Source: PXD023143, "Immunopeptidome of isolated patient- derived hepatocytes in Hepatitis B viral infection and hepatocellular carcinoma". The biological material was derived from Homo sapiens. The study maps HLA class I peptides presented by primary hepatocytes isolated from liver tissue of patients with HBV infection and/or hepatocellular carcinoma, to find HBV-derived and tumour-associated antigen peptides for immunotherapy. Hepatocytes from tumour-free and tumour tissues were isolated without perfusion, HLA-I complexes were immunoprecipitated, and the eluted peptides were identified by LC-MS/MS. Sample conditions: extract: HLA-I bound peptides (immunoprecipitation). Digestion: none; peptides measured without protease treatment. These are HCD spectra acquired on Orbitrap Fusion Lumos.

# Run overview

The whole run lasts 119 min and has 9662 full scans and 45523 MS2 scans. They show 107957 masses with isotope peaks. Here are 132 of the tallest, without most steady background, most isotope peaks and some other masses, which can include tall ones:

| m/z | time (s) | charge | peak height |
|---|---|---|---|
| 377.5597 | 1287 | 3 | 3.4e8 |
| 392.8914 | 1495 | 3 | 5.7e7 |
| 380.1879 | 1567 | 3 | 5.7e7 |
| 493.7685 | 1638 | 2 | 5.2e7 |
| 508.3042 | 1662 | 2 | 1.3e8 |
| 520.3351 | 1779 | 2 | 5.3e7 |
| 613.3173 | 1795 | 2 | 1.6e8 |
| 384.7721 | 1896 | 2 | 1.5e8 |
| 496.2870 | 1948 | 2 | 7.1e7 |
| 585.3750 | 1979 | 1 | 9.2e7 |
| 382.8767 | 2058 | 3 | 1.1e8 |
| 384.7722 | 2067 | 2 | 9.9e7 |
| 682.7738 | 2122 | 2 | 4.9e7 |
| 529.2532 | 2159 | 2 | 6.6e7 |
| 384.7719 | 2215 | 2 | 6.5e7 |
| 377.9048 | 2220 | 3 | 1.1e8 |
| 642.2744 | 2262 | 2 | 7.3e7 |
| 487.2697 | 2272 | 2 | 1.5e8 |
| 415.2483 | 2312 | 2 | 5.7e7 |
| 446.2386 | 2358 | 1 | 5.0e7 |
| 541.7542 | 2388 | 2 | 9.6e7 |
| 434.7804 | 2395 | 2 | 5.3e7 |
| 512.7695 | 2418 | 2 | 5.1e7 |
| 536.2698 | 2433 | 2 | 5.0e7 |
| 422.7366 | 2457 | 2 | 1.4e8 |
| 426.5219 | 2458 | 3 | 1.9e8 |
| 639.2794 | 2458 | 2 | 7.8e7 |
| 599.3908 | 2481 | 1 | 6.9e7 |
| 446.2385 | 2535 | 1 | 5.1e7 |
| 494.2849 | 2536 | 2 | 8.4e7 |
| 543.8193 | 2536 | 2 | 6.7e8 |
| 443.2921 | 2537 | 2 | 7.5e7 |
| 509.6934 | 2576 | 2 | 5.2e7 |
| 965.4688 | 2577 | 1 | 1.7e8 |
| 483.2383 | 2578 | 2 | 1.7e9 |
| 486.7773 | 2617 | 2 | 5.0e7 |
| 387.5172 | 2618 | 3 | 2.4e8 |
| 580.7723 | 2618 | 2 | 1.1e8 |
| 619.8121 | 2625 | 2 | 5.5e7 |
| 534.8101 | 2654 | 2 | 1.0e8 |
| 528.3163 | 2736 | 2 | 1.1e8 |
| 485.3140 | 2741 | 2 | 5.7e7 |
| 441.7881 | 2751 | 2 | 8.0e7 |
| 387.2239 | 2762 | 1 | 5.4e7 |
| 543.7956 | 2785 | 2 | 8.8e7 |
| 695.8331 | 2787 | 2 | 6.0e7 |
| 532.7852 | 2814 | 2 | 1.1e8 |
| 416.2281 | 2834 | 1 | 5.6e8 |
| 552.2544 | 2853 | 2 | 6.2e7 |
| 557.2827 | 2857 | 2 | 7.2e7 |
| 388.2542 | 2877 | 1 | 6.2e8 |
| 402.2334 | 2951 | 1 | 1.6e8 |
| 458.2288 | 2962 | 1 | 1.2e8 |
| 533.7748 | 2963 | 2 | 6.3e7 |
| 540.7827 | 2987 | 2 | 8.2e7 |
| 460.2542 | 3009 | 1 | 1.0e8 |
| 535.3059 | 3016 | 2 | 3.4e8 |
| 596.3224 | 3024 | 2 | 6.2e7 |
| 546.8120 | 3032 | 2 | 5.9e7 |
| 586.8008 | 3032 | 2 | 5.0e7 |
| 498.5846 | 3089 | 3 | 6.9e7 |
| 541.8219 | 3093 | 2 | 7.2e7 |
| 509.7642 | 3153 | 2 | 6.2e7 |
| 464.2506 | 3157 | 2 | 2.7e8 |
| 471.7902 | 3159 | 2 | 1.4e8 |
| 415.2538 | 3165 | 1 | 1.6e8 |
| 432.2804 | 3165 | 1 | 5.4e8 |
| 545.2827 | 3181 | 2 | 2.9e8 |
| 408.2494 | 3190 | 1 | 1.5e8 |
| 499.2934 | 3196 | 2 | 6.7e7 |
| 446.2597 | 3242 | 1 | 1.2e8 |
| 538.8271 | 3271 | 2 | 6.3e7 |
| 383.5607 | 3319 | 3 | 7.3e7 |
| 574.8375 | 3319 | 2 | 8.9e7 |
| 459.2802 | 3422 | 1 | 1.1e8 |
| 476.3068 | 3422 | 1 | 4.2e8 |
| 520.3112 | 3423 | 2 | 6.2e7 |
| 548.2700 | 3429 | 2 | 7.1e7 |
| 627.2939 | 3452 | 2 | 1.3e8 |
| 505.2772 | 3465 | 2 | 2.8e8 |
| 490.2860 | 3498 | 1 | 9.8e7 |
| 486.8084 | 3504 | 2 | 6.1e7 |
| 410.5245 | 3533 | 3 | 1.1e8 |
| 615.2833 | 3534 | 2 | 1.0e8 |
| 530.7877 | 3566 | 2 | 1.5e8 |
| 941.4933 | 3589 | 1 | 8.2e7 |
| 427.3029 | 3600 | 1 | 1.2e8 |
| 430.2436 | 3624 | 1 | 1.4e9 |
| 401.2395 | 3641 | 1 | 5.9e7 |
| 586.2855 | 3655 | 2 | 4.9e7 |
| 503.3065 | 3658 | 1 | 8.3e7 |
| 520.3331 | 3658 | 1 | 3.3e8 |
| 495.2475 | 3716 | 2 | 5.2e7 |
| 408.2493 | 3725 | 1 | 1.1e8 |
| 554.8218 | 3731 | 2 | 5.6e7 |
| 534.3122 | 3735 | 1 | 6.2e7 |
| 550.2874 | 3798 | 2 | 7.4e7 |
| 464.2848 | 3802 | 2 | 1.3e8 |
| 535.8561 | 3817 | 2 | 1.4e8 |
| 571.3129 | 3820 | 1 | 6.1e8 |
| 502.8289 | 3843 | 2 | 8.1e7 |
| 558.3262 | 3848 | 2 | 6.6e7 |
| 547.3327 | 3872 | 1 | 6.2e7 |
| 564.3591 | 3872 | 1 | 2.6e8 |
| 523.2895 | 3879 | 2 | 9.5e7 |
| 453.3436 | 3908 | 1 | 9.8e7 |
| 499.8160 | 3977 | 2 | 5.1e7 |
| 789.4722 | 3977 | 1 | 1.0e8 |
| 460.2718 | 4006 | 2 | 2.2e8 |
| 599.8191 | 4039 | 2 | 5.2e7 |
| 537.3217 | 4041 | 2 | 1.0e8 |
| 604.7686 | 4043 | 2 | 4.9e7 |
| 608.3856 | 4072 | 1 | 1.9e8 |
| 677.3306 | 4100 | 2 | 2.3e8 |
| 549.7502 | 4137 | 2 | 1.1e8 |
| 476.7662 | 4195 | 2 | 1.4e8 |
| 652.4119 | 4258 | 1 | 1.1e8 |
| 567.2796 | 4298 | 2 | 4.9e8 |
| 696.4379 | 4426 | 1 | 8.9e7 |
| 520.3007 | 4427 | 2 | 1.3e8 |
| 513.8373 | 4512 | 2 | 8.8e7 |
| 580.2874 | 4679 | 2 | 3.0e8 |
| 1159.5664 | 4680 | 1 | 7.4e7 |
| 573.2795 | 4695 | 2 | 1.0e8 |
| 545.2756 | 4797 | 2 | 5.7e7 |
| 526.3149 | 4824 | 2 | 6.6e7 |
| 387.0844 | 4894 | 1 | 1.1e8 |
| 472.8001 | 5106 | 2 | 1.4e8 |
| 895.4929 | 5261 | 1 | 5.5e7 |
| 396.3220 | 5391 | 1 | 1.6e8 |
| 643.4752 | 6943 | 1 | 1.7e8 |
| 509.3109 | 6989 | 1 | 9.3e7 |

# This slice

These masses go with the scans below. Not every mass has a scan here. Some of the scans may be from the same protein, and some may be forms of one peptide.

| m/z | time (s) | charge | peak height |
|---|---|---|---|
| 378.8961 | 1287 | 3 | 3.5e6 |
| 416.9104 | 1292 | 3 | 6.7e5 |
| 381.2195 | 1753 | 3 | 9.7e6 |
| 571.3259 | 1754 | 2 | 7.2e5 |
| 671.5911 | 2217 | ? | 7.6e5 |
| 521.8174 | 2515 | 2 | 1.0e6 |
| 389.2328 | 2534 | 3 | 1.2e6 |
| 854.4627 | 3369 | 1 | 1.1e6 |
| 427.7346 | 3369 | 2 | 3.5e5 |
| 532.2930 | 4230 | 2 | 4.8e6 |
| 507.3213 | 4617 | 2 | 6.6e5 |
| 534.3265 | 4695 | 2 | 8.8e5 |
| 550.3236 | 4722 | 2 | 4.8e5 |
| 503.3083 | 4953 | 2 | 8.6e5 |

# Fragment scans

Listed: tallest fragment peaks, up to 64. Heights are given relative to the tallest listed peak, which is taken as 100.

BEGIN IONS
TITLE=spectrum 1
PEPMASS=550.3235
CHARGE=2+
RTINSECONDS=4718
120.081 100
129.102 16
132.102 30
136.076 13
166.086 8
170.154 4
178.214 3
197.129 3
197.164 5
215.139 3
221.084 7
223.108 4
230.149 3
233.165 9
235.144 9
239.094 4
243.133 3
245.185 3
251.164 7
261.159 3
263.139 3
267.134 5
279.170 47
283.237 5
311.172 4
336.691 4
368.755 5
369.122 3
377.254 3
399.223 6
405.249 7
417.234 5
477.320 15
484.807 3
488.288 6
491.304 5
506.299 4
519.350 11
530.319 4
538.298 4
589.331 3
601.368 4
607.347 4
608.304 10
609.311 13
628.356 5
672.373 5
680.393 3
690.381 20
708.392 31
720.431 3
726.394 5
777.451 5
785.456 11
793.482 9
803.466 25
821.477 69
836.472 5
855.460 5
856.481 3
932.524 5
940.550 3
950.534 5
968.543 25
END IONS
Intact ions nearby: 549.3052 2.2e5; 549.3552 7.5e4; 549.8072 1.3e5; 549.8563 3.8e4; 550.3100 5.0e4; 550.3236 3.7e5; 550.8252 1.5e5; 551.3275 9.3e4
Interpretation: KYITTTLFL
Reliability: very strong, 99%
Other possibilities: none in contention
From: Solute carrier family 4 member 11 (SLC4A11, Q8NBS3)
Peaks accounted for: 120.081 -> imm(F), 132.102 -> y1, 136.076 -> imm(Y), 197.129 -> int IT-H2O, 215.139 -> int IT, 261.159 -> y2-H2O, 279.170 -> y2, 377.254 -> a3, 405.249 -> b3, 417.234 -> int ITTT, 488.288 -> b4-H2O, 506.299 -> b4, 589.331 -> b5-H2O, 607.347 -> b5, 680.393 -> a6, 690.381 -> b6-H2O, 708.392 -> b6, 793.482 -> a7, 803.466 -> b7-H2O, 821.477 -> b7, 940.550 -> a8, 950.534 -> b8-H2O, 968.543 -> b8

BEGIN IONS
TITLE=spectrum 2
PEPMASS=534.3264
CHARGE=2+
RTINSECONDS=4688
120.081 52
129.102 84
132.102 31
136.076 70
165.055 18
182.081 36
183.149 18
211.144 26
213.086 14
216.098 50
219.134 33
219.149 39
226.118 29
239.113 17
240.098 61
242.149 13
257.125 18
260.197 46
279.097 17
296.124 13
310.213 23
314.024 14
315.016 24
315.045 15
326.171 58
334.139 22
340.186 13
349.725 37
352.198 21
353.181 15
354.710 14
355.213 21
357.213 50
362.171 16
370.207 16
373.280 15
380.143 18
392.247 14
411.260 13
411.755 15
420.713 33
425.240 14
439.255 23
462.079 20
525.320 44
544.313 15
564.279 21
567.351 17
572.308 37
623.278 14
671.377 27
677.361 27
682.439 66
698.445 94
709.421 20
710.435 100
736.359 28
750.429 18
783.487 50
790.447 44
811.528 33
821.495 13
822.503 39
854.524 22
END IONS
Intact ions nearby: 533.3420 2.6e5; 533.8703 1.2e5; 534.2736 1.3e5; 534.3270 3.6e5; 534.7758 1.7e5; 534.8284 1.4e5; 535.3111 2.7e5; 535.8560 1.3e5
Interpretation: QQLPDILKI
Reliability: very strong, 99%
Other possibilities: none in contention
From: Outer dense fiber protein 2 (ODF2, Q5BJF6)
Peaks accounted for: 132.102 -> y1, 239.113 -> b2-H2O, 240.098 -> b2-NH3, 257.125 -> b2, 260.197 -> y2, 326.171 -> int LPD, 349.725 -> y6++, 352.198 -> b3-H2O, 353.181 -> b3-NH3, 370.207 -> b3, 373.280 -> y3, 439.255 -> int LPDI, 525.320 -> precursor-H2O++, 564.279 -> b5-H2O, 567.351 -> int PDILK, 677.361 -> b6-H2O, 698.445 -> y6, 790.447 -> b7-H2O, 811.528 -> y7

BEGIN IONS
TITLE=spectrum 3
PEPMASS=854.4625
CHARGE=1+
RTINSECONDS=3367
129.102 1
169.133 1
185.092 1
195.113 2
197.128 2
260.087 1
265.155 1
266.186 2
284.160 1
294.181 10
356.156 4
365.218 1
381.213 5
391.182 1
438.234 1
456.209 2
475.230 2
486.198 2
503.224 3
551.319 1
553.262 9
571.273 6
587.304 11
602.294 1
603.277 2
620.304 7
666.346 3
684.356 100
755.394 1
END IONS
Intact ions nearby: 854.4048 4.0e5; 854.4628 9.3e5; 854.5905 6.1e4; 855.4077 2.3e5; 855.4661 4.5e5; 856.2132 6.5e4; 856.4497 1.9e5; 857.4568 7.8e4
Interpretation: VAPPVSGDL
Reliability: very strong, 99%
Other possibilities: none in contention
From: Endoplasmic reticulum membrane sensor NFE2L1 (NFE2L1, Q14494)
Peaks accounted for: 169.133 -> int PV-CO, 195.113 -> int PP, 197.128 -> int PV, 260.087 -> int SGD, 284.160 -> int PVS, 294.181 -> int PPV, 365.218 -> b4, 381.213 -> int PPVS, 391.182 -> y4, 438.234 -> int PPVSG, 456.209 -> int PVSGD, 551.319 -> b6, 553.262 -> int PPVSGD, 587.304 -> y6, 666.346 -> y7-H2O, 684.356 -> y7, 755.394 -> y8

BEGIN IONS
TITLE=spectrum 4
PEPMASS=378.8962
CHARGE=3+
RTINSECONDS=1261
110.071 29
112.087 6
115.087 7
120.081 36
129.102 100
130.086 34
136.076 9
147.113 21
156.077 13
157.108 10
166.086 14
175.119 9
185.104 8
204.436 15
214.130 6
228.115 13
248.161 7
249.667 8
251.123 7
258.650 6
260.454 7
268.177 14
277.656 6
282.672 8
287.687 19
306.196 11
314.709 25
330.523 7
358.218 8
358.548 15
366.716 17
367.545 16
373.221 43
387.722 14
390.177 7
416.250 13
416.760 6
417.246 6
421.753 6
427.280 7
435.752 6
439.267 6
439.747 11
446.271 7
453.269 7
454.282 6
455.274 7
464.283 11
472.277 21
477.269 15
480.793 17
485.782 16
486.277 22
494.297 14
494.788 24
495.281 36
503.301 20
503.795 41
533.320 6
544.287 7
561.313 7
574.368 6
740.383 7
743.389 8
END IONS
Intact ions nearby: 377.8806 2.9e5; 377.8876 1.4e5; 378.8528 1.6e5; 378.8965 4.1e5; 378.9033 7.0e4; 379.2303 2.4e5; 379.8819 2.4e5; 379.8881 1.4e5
Interpretation: KRFEGRLTK
Reliability: very strong, 99%
Other possibilities: none in contention
From: FACT complex subunit SSRP1 (SSRP1, Q08945)
Peaks accounted for: 112.087 -> imm(R-NH3), 120.081 -> imm(F), 129.102 -> y1-H2O, 130.086 -> y1-NH3, 147.113 -> y1, 248.161 -> y2, 268.177 -> b2-NH3, 287.687 -> y5++, 373.221 -> precursor-NH3+++, 387.722 -> b6++, 435.752 -> b7-NH3++, 485.782 -> b8-H2O++, 486.277 -> b8-NH3++, 494.788 -> b8++, 495.281 -> y8-NH3++, 503.795 -> y8++, 533.320 -> a4, 544.287 -> b4-NH3, 561.313 -> b4, 574.368 -> y5

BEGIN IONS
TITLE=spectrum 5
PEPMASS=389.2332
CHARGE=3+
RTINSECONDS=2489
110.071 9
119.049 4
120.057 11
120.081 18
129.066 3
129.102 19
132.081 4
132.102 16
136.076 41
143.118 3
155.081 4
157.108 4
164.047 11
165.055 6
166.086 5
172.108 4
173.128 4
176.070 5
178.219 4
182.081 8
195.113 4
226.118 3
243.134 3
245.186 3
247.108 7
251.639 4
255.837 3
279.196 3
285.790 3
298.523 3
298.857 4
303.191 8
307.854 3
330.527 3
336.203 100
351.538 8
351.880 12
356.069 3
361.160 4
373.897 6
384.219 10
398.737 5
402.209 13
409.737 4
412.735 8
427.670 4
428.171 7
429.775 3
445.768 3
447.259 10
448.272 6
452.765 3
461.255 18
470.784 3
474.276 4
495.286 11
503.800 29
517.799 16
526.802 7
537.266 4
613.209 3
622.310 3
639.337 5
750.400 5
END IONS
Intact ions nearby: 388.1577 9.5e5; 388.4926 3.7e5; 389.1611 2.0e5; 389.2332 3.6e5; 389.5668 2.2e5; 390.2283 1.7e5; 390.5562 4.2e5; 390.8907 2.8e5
Interpretation: RRYYKPGLL
Reliability: very strong, 99%
Other possibilities: none in contention
From: Stearoyl-CoA desaturase (SCD, O00767)
Peaks accounted for: 132.102 -> y1, 136.076 -> imm(Y), 157.108 -> b2++, 245.186 -> y2, 384.219 -> b5++, 448.272 -> a3, 461.255 -> b7++, 517.799 -> b8++, 622.310 -> b4-NH3, 639.337 -> b4, 750.400 -> b5-NH3

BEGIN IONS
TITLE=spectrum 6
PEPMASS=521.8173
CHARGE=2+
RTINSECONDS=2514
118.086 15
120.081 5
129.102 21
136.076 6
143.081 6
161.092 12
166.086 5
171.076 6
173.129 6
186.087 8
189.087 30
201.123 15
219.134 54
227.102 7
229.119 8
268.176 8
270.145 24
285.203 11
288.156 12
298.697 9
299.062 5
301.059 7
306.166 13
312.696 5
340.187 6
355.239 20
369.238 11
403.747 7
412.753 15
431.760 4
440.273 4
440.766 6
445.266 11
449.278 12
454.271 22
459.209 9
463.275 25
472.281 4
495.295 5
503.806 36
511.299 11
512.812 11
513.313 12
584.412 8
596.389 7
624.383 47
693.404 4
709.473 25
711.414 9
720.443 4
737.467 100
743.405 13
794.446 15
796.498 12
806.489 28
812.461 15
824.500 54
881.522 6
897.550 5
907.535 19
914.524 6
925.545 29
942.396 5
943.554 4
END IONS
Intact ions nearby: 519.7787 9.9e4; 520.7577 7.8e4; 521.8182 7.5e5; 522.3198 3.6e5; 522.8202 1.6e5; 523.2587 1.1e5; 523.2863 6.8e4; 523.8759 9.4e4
Interpretation: KRPEIISTV
Reliability: very strong, 99%
Other possibilities: none in contention
From: Midasin (MDN1, Q9NU22)
Peaks accounted for: 118.086 -> y1, 161.092 -> int ST-CO, 171.076 -> int ST-H2O, 189.087 -> int ST, 201.123 -> y2-H2O, 219.134 -> y2, 227.102 -> int PE, 268.176 -> b2-NH3, 285.203 -> b2, 288.156 -> y3-H2O, 306.166 -> y3, 312.696 -> b5++, 340.187 -> int PEI, 369.238 -> b6++, 403.747 -> b7-H2O++, 412.753 -> b7++, 454.271 -> b8-H2O++, 463.275 -> b8++, 511.299 -> b4, 512.812 -> precursor-H2O++, 513.313 -> precursor-H2O++ M+1, 596.389 -> a5, 624.383 -> b5, 709.473 -> a6, 720.443 -> b6-NH3, 737.467 -> b6, 806.489 -> b7-H2O, 824.500 -> b7, 897.550 -> a8, 907.535 -> b8-H2O, 914.524 -> y8, 925.545 -> b8

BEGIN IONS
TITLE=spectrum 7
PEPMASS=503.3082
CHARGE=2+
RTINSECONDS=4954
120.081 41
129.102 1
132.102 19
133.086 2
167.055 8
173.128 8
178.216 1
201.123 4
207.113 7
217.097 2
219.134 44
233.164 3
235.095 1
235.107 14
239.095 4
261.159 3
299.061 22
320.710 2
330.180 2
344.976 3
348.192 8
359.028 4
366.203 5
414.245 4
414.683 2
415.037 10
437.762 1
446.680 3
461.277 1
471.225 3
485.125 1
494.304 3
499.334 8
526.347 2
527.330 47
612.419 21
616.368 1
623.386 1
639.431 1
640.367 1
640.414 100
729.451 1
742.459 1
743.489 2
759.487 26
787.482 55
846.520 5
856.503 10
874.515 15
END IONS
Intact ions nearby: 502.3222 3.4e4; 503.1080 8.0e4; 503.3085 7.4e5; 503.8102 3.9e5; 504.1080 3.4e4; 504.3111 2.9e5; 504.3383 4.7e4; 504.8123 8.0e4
Interpretation: RVSAIIFSL
Reliability: very strong, 99%
Other possibilities: none in contention
From: WD repeat and FYVE domain-containing protein 1 (WDFY1, Q8IWB7)
Peaks accounted for: 120.081 -> imm(F), 132.102 -> y1, 201.123 -> y2-H2O, 207.113 -> int FS-CO, 217.097 -> int FS-H2O, 219.134 -> y2, 233.164 -> int IF-CO, 235.107 -> int FS, 261.159 -> int IF, 320.710 -> b6++, 348.192 -> y3-H2O, 366.203 -> y3, 414.245 -> b4, 437.762 -> b8++, 461.277 -> y4-H2O, 494.304 -> precursor-H2O++, 499.334 -> a5, 527.330 -> b5, 612.419 -> a6, 623.386 -> b6-NH3, 640.414 -> b6, 759.487 -> a7, 787.482 -> b7, 846.520 -> a8, 856.503 -> b8-H2O, 874.515 -> b8

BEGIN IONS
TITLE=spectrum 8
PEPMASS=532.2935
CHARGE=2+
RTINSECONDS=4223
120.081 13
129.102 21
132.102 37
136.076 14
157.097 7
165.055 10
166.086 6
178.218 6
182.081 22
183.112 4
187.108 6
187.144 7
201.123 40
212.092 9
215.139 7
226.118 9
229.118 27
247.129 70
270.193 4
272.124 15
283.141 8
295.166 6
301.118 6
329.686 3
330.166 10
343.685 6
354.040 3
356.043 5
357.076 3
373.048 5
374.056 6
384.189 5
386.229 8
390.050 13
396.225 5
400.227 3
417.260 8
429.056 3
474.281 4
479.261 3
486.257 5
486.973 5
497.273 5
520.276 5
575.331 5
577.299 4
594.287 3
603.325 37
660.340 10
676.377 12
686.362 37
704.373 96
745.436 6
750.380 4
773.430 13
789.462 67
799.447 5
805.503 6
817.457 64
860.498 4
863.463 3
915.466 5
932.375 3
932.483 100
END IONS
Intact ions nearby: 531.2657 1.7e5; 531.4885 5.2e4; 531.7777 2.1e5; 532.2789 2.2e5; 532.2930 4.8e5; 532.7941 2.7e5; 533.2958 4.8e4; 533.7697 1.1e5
Interpretation: RIFGETIDI
Reliability: very strong, 99%
Other possibilities: none in contention
From: tRNA N6-adenosine threonylcarbamoyltransferase (OSGEP, Q9NPF4)
Peaks accounted for: 120.081 -> imm(F), 132.102 -> y1, 187.144 -> int TI-CO, 215.139 -> int TI, 229.118 -> y2-H2O, 247.129 -> y2, 270.193 -> b2, 330.166 -> int TID, 343.685 -> b6-H2O++, 417.260 -> b3, 474.281 -> b4, 575.331 -> a5, 603.325 -> b5, 676.377 -> a6, 686.362 -> b6-H2O, 704.373 -> b6, 789.462 -> a7, 799.447 -> b7-H2O, 817.457 -> b7, 915.466 -> b8-NH3, 932.483 -> b8

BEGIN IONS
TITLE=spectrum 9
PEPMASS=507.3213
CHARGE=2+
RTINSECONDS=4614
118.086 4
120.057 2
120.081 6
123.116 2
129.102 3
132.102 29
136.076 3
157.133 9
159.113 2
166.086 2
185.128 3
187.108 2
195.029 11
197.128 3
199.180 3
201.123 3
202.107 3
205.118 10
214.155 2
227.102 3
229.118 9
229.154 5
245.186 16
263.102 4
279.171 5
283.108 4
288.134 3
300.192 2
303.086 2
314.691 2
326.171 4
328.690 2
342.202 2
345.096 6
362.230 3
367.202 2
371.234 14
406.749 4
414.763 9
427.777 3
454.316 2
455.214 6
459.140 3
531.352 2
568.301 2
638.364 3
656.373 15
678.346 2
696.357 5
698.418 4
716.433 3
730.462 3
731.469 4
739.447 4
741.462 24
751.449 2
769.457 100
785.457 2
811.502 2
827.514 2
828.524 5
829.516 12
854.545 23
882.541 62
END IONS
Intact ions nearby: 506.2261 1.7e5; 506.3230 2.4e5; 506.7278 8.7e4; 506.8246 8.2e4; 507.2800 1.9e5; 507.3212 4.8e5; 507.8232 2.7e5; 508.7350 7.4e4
Interpretation: ALLRDSLLI
Reliability: very strong, 99%
Other possibilities: none in contention
From: Midasin (MDN1, Q9NU22)
Peaks accounted for: 132.102 -> y1, 157.133 -> a2, 185.128 -> b2, 201.123 -> int SL, 245.186 -> y2, 328.690 -> b6++, 406.749 -> y7-NH3++, 454.316 -> b4, 638.364 -> b6-H2O, 656.373 -> b6, 698.418 -> y6-H2O, 716.433 -> y6, 741.462 -> a7, 751.449 -> b7-H2O, 769.457 -> b7, 811.502 -> y7-H2O, 829.516 -> y7, 854.545 -> a8, 882.541 -> b8

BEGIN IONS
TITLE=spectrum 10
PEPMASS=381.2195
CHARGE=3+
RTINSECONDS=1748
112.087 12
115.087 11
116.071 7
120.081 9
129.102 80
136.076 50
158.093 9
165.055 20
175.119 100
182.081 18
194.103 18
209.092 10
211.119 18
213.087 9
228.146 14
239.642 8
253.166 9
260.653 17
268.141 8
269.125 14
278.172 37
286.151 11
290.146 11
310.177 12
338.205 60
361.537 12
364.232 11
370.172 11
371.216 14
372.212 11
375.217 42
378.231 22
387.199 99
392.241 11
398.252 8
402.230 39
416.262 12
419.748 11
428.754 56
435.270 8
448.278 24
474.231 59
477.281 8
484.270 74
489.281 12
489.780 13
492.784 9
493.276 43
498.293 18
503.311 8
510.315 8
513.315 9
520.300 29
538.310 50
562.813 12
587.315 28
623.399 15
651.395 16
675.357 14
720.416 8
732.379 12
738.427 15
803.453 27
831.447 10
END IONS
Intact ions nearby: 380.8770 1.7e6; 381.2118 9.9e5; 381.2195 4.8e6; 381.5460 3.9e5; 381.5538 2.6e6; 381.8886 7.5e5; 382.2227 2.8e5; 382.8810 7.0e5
Interpretation: ERLRISPDR
Reliability: very strong, 99%
Other possibilities: none in contention
From: Macrophage migration inhibitory factor (MIF, P14174)
Peaks accounted for: 112.087 -> imm(R-NH3), 158.093 -> y1-NH3, 175.119 -> y1, 194.103 -> y3++, 213.087 -> int PD, 268.141 -> b2-H2O, 269.125 -> b2-NH3, 278.172 -> b4++, 286.151 -> b2, 290.146 -> y2, 338.205 -> y8+++, 370.172 -> y3-NH3, 372.212 -> y6++, 375.217 -> precursor-H2O+++, 378.231 -> b6++, 387.199 -> y3, 419.748 -> y7-H2O++, 428.754 -> y7++, 474.231 -> y4, 484.270 -> b8++, 498.293 -> y8-NH3++, 538.310 -> b4-NH3, 587.315 -> y5, 651.395 -> b5-NH3, 738.427 -> b6-NH3

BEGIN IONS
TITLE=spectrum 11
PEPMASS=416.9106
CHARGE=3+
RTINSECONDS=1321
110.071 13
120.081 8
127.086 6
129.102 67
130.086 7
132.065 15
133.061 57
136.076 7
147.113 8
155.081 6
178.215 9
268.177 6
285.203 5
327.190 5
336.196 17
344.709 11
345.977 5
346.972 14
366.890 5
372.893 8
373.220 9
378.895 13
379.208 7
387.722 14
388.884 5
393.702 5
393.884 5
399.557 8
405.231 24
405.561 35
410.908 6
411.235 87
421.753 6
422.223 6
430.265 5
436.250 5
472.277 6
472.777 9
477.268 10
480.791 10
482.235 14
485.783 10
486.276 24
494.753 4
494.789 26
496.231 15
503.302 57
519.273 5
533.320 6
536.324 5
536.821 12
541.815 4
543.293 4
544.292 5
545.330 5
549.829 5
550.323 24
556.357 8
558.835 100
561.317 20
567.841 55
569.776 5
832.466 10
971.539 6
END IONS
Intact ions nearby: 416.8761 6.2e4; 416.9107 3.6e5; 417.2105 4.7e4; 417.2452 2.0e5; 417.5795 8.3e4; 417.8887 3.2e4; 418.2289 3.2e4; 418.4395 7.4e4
Against scan 4, the neutral mass is about 114.04 Da heavier. The peaks in common include that scan's b4, b6++ and b8++. Moved by the same mass, divided by the ion's charge: that scan's y5++ to 344.709 (y6++ here).
Interpretation: KRFEGRLTKN
Reliability: very strong, 99%
Other possibilities: none in contention
From: FACT complex subunit SSRP1 (SSRP1, Q08945)
Peaks accounted for: 120.081 -> imm(F), 133.061 -> y1, 268.177 -> b2-NH3, 285.203 -> b2, 336.196 -> y6-NH3++, 344.709 -> y6++, 379.208 -> b6-NH3++, 387.722 -> b6++, 410.908 -> precursor-H2O+++, 411.235 -> precursor-NH3+++, 485.783 -> b8-H2O++, 486.276 -> b8-NH3++, 494.789 -> b8++, 533.320 -> a4, 544.292 -> b4-NH3, 549.829 -> b9-H2O++, 550.323 -> b9-NH3++, 558.835 -> b9++, 561.317 -> b4, 971.539 -> b8-NH3

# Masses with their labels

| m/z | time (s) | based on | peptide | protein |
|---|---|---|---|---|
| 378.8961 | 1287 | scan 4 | KRFEGRLTK | SSRP1 |
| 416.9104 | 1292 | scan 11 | KRFEGRLTKN | SSRP1 |
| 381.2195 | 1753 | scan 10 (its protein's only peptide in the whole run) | ERLRISPDR | MIF (rests on one peptide) |
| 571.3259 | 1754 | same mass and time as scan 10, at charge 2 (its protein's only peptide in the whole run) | ERLRISPDR | MIF (rests on one peptide) |
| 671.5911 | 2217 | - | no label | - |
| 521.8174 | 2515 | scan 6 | KRPEIISTV | MDN1 |
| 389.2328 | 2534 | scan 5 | RRYYKPGLL | SCD |
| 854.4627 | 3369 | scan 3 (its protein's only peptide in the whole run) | VAPPVSGDL | NFE2L1 (rests on one peptide) |
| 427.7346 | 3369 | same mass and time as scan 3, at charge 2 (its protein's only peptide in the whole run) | VAPPVSGDL | NFE2L1 (rests on one peptide) |
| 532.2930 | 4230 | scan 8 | RIFGETIDI | OSGEP |
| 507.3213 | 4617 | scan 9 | ALLRDSLLI | MDN1 |
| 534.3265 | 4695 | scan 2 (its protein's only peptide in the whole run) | QQLPDILKI | ODF2 (rests on one peptide) |
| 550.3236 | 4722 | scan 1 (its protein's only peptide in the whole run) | KYITTTLFL | SLC4A11 (rests on one peptide) |
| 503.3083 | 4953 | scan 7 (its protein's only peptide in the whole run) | RVSAIIFSL | WDFY1 (rests on one peptide) |

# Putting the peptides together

- Scans 4 and 11: 2 peptides of FACT complex subunit SSRP1 (SSRP1, Q08945). These scans cover residues 296-305 of its 709 residues.
- Scans 6 and 9: 2 peptides of Midasin (MDN1, Q9NU22). These scans cover residues 1622-1630 and 2127-2135 of its 5596 residues.